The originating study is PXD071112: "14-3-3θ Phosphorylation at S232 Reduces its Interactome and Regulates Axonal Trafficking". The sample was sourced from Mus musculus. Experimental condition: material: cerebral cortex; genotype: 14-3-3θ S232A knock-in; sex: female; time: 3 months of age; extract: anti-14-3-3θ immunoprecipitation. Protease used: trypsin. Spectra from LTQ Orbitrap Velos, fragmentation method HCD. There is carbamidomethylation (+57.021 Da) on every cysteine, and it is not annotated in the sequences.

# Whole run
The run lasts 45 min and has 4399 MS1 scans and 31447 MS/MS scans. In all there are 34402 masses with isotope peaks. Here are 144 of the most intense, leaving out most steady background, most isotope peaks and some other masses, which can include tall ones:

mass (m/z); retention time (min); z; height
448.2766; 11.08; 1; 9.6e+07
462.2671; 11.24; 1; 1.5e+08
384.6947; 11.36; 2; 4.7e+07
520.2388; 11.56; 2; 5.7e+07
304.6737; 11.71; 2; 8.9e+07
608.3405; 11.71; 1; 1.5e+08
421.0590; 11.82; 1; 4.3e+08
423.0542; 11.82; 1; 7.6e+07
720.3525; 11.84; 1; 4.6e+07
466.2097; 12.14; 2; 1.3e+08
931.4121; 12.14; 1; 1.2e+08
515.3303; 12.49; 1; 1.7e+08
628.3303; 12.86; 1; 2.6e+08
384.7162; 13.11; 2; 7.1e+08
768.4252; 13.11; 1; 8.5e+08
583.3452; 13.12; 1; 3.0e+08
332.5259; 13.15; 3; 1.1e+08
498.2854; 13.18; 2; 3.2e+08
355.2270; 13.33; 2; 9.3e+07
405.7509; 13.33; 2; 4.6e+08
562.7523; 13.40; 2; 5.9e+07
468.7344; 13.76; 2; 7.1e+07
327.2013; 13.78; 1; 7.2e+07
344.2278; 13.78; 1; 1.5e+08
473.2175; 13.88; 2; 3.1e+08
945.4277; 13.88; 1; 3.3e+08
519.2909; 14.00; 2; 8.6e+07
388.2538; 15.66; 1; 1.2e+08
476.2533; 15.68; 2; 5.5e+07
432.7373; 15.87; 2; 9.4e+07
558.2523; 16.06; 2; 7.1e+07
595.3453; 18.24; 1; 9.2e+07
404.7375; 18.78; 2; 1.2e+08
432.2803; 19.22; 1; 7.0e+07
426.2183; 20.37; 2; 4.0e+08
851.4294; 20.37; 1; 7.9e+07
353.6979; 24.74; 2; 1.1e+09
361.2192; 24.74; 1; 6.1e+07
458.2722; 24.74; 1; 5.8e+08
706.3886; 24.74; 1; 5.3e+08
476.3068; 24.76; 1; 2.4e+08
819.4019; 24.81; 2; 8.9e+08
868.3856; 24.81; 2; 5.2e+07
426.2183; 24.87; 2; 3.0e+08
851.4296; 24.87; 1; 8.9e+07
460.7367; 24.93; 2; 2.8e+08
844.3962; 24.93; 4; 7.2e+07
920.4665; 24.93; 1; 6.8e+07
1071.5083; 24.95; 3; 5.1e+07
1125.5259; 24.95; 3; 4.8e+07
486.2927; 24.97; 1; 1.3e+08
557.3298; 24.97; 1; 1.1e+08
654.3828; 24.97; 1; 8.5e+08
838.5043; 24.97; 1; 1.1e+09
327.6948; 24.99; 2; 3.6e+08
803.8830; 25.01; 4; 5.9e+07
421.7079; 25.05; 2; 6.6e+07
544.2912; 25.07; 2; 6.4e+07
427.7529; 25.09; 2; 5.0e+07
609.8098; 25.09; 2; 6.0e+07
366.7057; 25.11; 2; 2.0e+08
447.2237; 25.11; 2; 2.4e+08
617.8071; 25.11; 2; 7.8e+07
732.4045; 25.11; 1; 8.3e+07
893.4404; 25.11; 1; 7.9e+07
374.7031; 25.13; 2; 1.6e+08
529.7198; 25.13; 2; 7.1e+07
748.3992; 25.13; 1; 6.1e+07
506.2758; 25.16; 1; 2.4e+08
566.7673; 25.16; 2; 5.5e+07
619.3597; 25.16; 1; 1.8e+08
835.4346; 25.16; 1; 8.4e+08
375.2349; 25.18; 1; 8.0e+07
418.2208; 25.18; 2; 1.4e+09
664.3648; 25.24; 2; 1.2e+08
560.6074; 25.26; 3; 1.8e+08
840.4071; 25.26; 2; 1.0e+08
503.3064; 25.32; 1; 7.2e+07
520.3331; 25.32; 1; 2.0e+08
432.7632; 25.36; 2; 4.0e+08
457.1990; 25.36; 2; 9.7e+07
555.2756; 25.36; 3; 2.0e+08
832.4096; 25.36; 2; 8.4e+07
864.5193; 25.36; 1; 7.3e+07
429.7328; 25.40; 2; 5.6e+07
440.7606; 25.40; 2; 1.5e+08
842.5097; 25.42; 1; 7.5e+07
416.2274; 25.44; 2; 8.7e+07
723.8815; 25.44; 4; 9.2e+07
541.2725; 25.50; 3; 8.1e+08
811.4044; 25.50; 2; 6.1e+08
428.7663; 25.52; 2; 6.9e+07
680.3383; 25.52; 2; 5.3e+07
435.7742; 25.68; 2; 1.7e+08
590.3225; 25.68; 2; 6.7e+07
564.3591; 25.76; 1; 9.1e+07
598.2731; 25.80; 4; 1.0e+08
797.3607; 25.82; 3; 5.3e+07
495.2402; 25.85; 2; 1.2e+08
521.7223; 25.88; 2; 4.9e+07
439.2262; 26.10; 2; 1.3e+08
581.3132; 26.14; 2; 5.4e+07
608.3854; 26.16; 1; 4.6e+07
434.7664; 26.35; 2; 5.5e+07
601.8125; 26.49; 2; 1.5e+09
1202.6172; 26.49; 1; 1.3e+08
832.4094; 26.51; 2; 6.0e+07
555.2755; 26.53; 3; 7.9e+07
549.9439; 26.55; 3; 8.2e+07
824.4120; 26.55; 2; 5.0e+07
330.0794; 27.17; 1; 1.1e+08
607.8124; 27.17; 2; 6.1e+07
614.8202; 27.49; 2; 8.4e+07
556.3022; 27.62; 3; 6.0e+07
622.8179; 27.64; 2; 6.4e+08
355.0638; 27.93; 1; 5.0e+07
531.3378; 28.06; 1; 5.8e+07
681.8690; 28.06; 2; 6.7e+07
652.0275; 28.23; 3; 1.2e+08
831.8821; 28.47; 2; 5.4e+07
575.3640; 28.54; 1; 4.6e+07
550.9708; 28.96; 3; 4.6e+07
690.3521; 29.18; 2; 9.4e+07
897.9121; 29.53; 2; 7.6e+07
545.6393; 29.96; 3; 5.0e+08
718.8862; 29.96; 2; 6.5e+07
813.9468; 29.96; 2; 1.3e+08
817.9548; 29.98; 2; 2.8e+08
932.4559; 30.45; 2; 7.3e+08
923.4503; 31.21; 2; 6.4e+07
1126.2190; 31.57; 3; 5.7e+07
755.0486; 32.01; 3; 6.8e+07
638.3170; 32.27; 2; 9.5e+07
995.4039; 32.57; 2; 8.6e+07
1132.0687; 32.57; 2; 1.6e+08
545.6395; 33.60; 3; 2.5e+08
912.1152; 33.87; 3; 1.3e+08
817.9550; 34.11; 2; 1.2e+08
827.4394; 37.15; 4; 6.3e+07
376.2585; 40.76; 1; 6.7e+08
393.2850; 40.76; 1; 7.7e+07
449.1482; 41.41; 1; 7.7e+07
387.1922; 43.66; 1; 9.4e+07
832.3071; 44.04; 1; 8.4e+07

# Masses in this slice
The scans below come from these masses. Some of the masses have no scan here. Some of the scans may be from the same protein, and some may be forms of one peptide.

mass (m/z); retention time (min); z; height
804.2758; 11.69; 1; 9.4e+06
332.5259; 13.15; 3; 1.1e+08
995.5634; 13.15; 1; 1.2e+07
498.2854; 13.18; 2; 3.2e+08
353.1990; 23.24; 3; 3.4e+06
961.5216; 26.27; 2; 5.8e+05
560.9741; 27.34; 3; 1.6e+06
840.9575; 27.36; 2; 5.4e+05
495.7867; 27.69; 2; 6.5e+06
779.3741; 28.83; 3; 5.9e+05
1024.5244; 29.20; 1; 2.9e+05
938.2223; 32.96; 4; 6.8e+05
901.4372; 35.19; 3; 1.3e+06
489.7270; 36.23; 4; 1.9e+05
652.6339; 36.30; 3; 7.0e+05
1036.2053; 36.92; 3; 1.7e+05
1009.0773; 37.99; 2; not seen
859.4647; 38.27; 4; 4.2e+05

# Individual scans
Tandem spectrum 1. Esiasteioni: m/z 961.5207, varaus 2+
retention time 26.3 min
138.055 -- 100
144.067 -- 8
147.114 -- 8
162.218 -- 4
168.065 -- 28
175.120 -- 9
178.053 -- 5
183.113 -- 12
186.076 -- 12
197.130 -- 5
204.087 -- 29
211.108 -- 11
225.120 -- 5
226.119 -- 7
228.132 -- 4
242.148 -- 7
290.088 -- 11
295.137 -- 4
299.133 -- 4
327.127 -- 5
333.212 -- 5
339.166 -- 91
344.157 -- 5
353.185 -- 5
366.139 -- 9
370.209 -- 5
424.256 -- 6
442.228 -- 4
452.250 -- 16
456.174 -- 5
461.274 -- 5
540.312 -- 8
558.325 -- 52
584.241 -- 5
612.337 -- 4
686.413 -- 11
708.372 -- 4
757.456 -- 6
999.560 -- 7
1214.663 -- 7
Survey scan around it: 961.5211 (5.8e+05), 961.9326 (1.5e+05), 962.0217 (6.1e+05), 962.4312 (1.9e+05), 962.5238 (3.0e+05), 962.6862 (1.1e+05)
ID: QVQ(-nh3)LQQSGGDLVKPGGSLK
Assignment confidence: very low
Could also be: Q(-nh3)VQLQQSGGDLVKPGGSLK - very low
Protein: ScFv B8E5 protein (scFv B8E5, Q6KB05), if the peptide is right
Peaks accounted for (first sequence): 147.114 (y1+) | 461.274 (y5+) | 558.325 (y6+) | 686.413 (y7+) | 1214.663 (y13+) | 228.132 (b2+) | 339.166 (b3+) | 452.250 (b4+) | 708.372 (b6+) | 540.312 (y6-H2O+) | 211.108 (b2-NH3+) | 424.256 (a4+) | 242.148 (internal LQ) | 299.133 (internal PGGS) | 344.157 (internal QQS) | 370.209 (internal LQQ)

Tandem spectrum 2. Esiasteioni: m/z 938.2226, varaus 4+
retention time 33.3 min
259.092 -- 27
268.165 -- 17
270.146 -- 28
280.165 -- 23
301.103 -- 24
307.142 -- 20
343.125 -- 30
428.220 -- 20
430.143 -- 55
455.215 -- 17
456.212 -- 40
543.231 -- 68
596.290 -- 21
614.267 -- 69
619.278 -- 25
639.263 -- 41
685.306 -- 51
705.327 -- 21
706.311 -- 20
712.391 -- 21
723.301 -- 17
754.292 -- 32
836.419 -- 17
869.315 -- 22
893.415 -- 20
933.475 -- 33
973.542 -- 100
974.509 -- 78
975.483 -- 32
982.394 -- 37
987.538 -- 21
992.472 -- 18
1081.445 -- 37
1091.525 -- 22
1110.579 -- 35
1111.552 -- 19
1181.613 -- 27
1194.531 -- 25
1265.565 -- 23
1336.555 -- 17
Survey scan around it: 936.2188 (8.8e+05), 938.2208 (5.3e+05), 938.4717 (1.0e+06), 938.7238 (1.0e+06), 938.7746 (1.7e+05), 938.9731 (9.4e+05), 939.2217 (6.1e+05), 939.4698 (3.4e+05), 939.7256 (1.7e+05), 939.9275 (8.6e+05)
ID: no peptide assigned

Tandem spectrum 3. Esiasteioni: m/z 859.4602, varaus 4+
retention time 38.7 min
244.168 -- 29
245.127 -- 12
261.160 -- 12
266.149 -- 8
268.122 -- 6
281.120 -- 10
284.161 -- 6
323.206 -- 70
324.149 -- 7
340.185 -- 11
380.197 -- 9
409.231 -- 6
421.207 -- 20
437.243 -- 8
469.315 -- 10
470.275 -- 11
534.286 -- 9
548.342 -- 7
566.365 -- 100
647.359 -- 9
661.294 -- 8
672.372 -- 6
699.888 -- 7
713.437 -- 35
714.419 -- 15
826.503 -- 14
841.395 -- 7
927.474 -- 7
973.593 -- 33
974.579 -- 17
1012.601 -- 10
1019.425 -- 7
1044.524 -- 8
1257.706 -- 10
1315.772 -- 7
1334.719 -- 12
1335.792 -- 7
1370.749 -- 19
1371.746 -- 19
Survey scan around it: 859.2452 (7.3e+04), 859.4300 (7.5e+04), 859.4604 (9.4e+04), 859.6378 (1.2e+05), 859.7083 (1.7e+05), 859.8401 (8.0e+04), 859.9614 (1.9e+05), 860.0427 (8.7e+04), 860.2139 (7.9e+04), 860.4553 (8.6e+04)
ID: KTVAPSTCSKPTCPPPELLGGPSVFIFPPKPK
Assignment confidence: low
Could also be: n/a
Peaks accounted for: 244.168 (y2+) | 469.315 (y4+) | 566.365 (y5+) | 713.437 (y6+) | 973.593 (y8+) | 284.161 (b6-NH3++) | 323.206 (internal PPK) | 340.185 (internal PEL) | 421.207 (internal PPPE) | 437.243 (internal PPEL) | 470.275 (internal FPPK)

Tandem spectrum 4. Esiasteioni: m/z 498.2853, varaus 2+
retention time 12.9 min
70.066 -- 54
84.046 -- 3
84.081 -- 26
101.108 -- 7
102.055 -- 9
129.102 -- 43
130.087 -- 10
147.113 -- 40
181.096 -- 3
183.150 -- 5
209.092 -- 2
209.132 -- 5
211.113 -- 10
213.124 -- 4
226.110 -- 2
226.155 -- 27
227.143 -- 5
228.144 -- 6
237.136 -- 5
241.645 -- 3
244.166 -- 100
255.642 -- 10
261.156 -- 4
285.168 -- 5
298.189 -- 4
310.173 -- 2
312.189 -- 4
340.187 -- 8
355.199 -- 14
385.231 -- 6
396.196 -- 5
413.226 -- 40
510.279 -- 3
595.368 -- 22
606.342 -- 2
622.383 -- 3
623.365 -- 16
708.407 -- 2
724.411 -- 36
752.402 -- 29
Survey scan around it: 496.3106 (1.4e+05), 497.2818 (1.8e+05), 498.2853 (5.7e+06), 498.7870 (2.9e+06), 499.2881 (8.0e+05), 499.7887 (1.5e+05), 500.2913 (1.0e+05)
ID: ARGQPLEPK
Assignment confidence: very high
Could also be: n/a
Peaks accounted for: 147.113 (y1+) | 244.166 (y2+) | 228.144 (b2+) | 285.168 (b3+) | 413.226 (b4+) | 510.279 (b5+) | 255.642 (b5++) | 623.365 (b6+) | 312.189 (b6++) | 752.402 (b7+) | 129.102 (y1-H2O+) | 130.087 (y1-NH3+) | 226.155 (y2-H2O+) | 227.143 (y2-NH3+) | 355.199 (y3-H2O+) | 396.196 (b4-NH3+) | 606.342 (b6-NH3+) | 385.231 (a4+) | 595.368 (a6+) | 724.411 (a7+) | 340.187 (internal PLE) | 70.066 (imm(P)) | 84.046 (imm(E-H2O)) | 84.081 (imm(K-NH3)) | 101.108 (imm(K)) | 102.055 (imm(E))

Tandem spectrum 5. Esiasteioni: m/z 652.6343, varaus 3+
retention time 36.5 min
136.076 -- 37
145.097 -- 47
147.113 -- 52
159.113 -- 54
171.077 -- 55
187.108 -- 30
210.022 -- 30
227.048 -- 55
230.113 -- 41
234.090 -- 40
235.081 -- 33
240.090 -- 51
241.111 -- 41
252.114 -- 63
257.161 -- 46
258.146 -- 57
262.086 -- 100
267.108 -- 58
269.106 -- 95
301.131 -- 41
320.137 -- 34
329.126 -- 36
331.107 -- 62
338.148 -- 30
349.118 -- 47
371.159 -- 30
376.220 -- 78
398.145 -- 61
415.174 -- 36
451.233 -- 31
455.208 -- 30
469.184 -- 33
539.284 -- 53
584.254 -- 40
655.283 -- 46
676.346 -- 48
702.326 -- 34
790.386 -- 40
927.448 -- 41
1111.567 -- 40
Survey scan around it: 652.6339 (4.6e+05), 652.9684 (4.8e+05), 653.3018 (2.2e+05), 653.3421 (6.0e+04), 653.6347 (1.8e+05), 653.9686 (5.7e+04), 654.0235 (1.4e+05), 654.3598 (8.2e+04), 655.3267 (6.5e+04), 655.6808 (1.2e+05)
ID: TCSVMHEALHNHYTQK
Assignment confidence: very high
Could also be: n/a
Peaks accounted for: 147.113 (y1+) | 376.220 (y3+) | 539.284 (y4+) | 676.346 (y5+) | 790.386 (y6+) | 927.448 (y7+) | 1111.567 (y9+) | 262.086 (b2+) | 349.118 (b3+) | 257.161 (y2-H2O+) | 258.146 (y2-NH3+) | 331.107 (b3-H2O+) | 234.090 (a2+) | 320.137 (internal HEA-H2O) | 338.148 (internal HEA) | 415.174 (internal NHY) | 451.233 (internal HEAL) | 455.208 (internal SVMH) | 469.184 (internal MHEA) | 136.076 (imm(Y))

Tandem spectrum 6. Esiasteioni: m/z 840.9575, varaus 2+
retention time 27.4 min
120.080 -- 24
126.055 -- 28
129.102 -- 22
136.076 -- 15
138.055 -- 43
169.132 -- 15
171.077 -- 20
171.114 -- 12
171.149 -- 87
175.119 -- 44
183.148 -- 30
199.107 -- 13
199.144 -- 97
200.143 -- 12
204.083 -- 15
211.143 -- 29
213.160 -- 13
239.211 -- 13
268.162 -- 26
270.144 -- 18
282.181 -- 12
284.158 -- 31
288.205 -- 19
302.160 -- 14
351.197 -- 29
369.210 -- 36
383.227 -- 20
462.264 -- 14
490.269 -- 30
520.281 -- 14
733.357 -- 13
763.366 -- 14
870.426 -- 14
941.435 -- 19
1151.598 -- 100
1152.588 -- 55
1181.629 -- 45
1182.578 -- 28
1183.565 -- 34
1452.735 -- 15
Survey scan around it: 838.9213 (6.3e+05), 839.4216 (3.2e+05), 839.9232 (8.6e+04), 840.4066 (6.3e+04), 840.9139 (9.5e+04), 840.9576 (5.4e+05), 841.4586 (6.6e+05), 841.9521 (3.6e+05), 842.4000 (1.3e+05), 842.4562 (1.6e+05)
ID: VVSTLPITHQDW(ox)LR
Assignment confidence: high
Could also be: n/a
Peaks accounted for: 175.119 (y1+) | 288.205 (y2+) | 490.269 (y3+) | 733.357 (y5+) | 870.426 (y6+) | 1181.629 (y9+) | 199.144 (b2+) | 268.162 (b3-H2O+) | 369.210 (b4-H2O+) | 171.149 (a2+)

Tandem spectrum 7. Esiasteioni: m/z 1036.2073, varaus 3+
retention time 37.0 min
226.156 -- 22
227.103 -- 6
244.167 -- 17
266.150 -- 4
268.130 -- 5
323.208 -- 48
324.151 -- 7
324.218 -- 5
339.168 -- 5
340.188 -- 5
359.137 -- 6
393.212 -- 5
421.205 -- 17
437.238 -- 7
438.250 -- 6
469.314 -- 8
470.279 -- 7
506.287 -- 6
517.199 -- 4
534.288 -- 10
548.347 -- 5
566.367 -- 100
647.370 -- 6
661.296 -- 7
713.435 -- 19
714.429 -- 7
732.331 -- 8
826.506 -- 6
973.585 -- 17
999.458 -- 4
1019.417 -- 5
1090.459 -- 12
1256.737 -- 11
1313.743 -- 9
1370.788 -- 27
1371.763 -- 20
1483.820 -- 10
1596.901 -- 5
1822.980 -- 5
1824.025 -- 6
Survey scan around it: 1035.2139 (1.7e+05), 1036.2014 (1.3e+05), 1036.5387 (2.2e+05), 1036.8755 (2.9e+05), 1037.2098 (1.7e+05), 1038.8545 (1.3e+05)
ID: APSTCSKPTCPPPELLGGPSVFIFPPKPK
Assignment confidence: high
Could also be: n/a
Peaks accounted for: 244.167 (y2+) | 469.314 (y4+) | 566.367 (y5+) | 713.435 (y6+) | 826.506 (y7+) | 973.585 (y8+) | 1256.737 (y11+) | 1313.743 (y12+) | 1370.788 (y13+) | 517.199 (b5+) | 732.331 (b7+) | 1090.459 (b10+) | 226.156 (y2-H2O+) | 339.168 (b4-H2O+) | 227.103 (internal PE) | 323.208 (internal PPK) | 340.188 (internal PEL) | 359.137 (internal PTC) | 421.205 (internal PPPE) | 437.238 (internal PPEL) | 470.279 (internal FPPK) | 534.288 (internal PPPEL) | 647.370 (internal PPPELL) | 661.296 (internal PSTCSK)

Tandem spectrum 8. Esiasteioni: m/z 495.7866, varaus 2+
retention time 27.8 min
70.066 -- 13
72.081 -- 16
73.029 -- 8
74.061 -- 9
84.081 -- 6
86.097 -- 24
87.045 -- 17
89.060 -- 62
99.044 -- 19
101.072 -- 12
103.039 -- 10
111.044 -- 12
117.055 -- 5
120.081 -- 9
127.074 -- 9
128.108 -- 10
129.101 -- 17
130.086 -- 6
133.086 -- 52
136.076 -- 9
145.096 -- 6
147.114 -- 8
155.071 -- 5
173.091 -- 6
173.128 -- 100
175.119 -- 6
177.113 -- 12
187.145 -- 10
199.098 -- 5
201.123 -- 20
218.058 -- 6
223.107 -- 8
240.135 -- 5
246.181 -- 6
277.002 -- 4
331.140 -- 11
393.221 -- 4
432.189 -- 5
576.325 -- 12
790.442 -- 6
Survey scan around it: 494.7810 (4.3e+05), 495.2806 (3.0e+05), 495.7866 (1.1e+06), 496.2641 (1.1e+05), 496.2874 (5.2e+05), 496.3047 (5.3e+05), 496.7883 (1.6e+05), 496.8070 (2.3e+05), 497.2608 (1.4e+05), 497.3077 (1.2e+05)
ID: TVTLGCLVK
Assignment confidence: low
Could also be: n/a
Peaks accounted for: 147.114 (y1+) | 246.181 (y2+) | 576.325 (y5+) | 790.442 (y7+) | 201.123 (b2+) | 129.101 (y1-H2O+) | 130.086 (y1-NH3+) | 74.061 (a1+) | 173.128 (a2+) | 432.189 (internal TLGC) | 72.081 (imm(V)) | 84.081 (imm(K-NH3)) | 86.097 (imm(L/I))

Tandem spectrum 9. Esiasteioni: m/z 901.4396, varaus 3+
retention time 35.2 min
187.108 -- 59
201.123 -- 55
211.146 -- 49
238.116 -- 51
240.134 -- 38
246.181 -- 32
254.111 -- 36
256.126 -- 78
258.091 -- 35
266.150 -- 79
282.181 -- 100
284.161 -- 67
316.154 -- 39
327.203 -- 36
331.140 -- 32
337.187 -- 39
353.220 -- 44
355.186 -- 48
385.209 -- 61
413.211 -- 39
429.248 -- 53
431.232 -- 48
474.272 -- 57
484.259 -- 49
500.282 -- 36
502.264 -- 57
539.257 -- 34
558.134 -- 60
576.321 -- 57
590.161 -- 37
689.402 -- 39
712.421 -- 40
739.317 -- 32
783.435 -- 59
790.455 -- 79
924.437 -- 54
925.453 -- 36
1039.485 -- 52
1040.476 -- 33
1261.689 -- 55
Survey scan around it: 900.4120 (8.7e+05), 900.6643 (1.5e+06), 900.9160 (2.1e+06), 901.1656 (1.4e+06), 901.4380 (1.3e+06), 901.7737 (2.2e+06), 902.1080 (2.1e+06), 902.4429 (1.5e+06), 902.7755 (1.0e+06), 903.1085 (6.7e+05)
ID: LPVDTPHFNHTKDTRYM(ox)SSYFK picked at isotope +2
Assignment confidence: low
Could also be: n/a
Protein: Nebulin (Neb, A0A571BF58), if the peptide is right
Peaks accounted for: 316.154 (y5++) | 1039.485 (y16++) | 211.146 (b2+)

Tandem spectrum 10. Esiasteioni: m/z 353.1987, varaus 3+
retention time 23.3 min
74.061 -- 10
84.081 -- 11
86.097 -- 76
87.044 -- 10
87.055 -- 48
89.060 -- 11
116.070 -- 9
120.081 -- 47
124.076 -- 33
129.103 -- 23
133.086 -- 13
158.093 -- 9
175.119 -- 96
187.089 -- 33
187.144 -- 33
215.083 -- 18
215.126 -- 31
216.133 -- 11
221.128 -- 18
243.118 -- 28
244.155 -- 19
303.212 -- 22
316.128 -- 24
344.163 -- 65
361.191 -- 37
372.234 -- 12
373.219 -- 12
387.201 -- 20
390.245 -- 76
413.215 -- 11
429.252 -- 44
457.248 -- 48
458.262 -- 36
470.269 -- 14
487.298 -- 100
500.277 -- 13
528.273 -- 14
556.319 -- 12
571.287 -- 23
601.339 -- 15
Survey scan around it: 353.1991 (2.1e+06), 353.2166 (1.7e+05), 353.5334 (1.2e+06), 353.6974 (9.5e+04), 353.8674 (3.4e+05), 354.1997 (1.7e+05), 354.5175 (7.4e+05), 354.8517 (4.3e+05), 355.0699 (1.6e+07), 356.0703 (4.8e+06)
ID: none found

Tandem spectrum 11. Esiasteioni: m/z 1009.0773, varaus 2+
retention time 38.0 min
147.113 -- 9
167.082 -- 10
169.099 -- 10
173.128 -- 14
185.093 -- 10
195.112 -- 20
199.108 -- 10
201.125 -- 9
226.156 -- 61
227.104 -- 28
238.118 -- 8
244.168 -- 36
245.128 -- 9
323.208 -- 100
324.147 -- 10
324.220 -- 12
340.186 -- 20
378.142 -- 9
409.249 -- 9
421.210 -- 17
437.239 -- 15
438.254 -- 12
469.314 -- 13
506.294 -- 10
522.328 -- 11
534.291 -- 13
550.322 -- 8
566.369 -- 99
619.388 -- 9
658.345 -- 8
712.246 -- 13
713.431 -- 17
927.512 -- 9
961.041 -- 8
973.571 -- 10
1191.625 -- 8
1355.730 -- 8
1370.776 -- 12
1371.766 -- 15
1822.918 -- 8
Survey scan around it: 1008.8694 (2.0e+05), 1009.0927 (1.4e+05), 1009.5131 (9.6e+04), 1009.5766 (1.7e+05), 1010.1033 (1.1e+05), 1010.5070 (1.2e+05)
Relative to scan 7, this peptide measures about 1089.46 Da lighter. Recurring here: scan 7's y2+, y4+, y5+, y6+, y8+ and y13+.
ID: PPPELLGGPSVFIFPPKPK
Assignment confidence: very high
Could also be: n/a
Peaks accounted for: 147.113 (y1+) | 244.168 (y2+) | 469.314 (y4+) | 566.369 (y5+) | 713.431 (y6+) | 973.571 (y8+) | 1370.776 (y13+) | 195.112 (b2+) | 421.210 (b4+) | 534.291 (b5+) | 1191.625 (b12+) | 226.156 (y2-H2O+) | 927.512 (b10-H2O+) | 506.294 (a5+) | 323.208 (internal PPK) | 340.186 (internal PEL) | 437.239 (internal PPEL) | 550.322 (internal PPELL)

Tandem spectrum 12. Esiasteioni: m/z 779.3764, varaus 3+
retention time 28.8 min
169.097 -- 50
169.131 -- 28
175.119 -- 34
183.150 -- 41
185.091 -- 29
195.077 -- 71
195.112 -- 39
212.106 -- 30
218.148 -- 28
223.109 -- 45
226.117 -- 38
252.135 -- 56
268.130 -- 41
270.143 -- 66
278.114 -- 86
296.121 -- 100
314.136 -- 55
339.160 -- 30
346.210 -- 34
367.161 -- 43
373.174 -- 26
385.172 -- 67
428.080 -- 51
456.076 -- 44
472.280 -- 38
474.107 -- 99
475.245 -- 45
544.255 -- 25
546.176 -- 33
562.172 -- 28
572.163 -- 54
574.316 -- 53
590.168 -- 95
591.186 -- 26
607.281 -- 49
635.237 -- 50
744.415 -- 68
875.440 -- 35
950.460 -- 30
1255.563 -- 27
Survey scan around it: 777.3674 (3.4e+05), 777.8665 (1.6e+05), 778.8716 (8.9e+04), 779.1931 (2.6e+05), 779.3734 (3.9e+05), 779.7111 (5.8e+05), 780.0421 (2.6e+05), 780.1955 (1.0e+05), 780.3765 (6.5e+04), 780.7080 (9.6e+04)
ID: Q(-nh3)TTAPATMSTAASGTTMGLVEQAK
Assignment confidence: very low
Could also be: n/a
Protein: Calcium/calmodulin-dependent protein kinase type II subunit beta (Camk2b, P28652), if the peptide is right
Peaks accounted for: 218.148 (y2+) | 346.210 (y3+) | 475.245 (y4+) | 574.316 (y5+) | 744.415 (y7+) | 314.136 (b3+) | 385.172 (b4+) | 195.077 (b2-H2O+) | 296.121 (b3-H2O+) | 367.161 (b4-H2O+) | 185.091 (a2+) | 252.135 (internal TAP-H2O) | 270.143 (internal TAP)

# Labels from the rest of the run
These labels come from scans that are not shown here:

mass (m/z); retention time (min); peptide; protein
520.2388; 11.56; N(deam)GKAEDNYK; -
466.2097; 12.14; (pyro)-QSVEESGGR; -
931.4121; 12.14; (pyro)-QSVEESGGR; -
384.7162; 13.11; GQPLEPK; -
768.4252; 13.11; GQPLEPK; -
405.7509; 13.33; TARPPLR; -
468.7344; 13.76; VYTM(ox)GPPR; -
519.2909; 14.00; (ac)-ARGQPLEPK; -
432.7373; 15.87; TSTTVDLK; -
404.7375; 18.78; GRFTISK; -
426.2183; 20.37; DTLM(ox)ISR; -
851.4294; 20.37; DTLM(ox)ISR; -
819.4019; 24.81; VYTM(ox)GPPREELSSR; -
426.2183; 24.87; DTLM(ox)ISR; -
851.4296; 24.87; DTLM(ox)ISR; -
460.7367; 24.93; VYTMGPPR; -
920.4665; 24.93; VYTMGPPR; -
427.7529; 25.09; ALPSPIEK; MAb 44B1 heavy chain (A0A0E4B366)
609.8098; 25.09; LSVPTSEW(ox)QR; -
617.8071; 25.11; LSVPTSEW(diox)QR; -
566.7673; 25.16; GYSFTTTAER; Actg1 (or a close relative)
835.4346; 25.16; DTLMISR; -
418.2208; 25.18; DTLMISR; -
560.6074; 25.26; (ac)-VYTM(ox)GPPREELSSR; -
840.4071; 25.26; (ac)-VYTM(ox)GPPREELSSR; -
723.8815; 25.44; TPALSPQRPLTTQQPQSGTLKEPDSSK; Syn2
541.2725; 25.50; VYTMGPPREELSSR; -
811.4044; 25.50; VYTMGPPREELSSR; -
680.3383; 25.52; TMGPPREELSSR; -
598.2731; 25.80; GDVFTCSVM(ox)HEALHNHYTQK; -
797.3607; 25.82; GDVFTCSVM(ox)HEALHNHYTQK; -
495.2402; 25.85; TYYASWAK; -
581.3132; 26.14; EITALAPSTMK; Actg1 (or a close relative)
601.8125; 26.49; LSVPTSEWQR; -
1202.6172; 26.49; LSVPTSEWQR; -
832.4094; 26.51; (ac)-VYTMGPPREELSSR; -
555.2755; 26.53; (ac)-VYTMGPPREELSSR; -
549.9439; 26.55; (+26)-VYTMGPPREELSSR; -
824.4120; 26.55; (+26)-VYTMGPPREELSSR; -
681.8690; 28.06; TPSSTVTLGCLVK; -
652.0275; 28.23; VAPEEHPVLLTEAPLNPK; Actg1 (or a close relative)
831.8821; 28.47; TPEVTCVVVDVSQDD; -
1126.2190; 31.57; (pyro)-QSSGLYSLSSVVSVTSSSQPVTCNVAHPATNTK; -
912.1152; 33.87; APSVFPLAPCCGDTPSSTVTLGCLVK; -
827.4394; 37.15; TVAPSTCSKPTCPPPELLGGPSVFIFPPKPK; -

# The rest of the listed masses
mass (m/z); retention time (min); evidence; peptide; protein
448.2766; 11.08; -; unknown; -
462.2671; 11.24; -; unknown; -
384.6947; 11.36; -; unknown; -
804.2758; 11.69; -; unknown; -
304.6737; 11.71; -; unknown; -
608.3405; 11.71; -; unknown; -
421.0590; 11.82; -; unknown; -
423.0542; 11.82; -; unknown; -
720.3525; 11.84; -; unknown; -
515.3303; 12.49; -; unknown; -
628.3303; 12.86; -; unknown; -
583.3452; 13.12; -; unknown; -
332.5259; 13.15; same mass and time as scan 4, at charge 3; ARGQPLEPK; -
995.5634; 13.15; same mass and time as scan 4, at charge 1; ARGQPLEPK; -
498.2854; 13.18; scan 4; ARGQPLEPK; -
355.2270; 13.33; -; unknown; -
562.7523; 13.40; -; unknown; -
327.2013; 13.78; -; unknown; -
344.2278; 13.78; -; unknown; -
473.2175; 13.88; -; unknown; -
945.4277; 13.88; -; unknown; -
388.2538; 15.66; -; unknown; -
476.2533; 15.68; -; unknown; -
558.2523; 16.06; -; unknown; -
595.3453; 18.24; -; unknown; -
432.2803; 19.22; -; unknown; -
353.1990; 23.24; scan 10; unknown; -
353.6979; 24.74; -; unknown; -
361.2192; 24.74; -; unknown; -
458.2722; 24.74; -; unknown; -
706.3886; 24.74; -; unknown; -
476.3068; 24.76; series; likely a PEG-type polymer or detergent, in a series 44.026 Da apart in neutral mass; -
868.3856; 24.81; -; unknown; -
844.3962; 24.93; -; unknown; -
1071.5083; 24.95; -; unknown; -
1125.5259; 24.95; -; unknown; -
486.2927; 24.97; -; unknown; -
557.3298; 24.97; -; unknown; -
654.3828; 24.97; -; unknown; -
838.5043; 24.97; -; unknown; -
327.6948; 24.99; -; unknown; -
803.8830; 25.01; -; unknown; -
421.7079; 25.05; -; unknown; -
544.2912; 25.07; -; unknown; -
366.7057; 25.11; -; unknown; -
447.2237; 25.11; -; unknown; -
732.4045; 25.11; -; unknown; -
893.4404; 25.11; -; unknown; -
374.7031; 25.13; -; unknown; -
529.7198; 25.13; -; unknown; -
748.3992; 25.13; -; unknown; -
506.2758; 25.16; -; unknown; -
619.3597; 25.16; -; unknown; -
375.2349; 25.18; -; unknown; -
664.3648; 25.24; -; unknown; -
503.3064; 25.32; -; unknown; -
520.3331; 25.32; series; likely a PEG-type polymer or detergent, in a series 44.026 Da apart in neutral mass; -
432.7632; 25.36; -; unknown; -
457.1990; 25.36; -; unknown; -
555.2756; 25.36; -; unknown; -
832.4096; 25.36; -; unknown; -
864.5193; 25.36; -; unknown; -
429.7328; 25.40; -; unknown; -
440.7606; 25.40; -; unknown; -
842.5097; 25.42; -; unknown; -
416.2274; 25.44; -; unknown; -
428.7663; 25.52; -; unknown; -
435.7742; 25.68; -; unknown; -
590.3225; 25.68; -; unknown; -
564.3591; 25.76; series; likely a PEG-type polymer or detergent, in a series 44.026 Da apart in neutral mass; -
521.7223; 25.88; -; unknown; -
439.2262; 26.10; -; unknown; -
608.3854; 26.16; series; likely a PEG-type polymer or detergent, in a series 44.026 Da apart in neutral mass; -
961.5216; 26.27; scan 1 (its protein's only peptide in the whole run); QVQ(-nh3)LQQSGGDLVKPGGSLK (only a guess); scFv B8E5, if the peptide is right (rests on one peptide)
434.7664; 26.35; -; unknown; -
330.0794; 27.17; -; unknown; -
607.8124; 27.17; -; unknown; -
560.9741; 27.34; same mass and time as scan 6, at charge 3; VVSTLPITHQDW(ox)LR; -
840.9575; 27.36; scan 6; VVSTLPITHQDW(ox)LR; -
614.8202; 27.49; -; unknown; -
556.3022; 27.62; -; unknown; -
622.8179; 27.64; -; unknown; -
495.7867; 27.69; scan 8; TVTLGCLVK (uncertain); -
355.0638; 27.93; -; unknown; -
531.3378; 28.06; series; likely a PEG-type polymer or detergent, in a series 44.026 Da apart in neutral mass; -
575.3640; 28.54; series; likely a PEG-type polymer or detergent, in a series 44.026 Da apart in neutral mass; -
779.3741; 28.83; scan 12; Q(-nh3)TTAPATMSTAASGTTMGLVEQAK (only a guess); Camk2b, if the peptide is right
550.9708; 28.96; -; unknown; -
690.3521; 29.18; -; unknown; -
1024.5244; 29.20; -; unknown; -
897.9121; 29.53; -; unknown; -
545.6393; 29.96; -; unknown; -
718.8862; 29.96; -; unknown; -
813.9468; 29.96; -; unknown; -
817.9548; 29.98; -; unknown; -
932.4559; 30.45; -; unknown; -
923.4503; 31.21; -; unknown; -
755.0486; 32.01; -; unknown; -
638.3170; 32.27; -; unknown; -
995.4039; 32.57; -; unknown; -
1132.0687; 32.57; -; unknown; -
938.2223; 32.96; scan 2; unknown; -
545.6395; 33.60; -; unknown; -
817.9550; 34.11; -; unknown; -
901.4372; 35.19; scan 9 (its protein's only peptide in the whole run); LPVDTPHFNHTKDTRYM(ox)SSYFK picked at isotope +2 (only a guess); Neb, if the peptide is right (rests on one peptide)
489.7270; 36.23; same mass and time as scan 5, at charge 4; TCSVMHEALHNHYTQK; -
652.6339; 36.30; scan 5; TCSVMHEALHNHYTQK; -
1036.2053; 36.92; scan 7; APSTCSKPTCPPPELLGGPSVFIFPPKPK; -
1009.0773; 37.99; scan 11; PPPELLGGPSVFIFPPKPK; -
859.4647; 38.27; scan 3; KTVAPSTCSKPTCPPPELLGGPSVFIFPPKPK (uncertain); -
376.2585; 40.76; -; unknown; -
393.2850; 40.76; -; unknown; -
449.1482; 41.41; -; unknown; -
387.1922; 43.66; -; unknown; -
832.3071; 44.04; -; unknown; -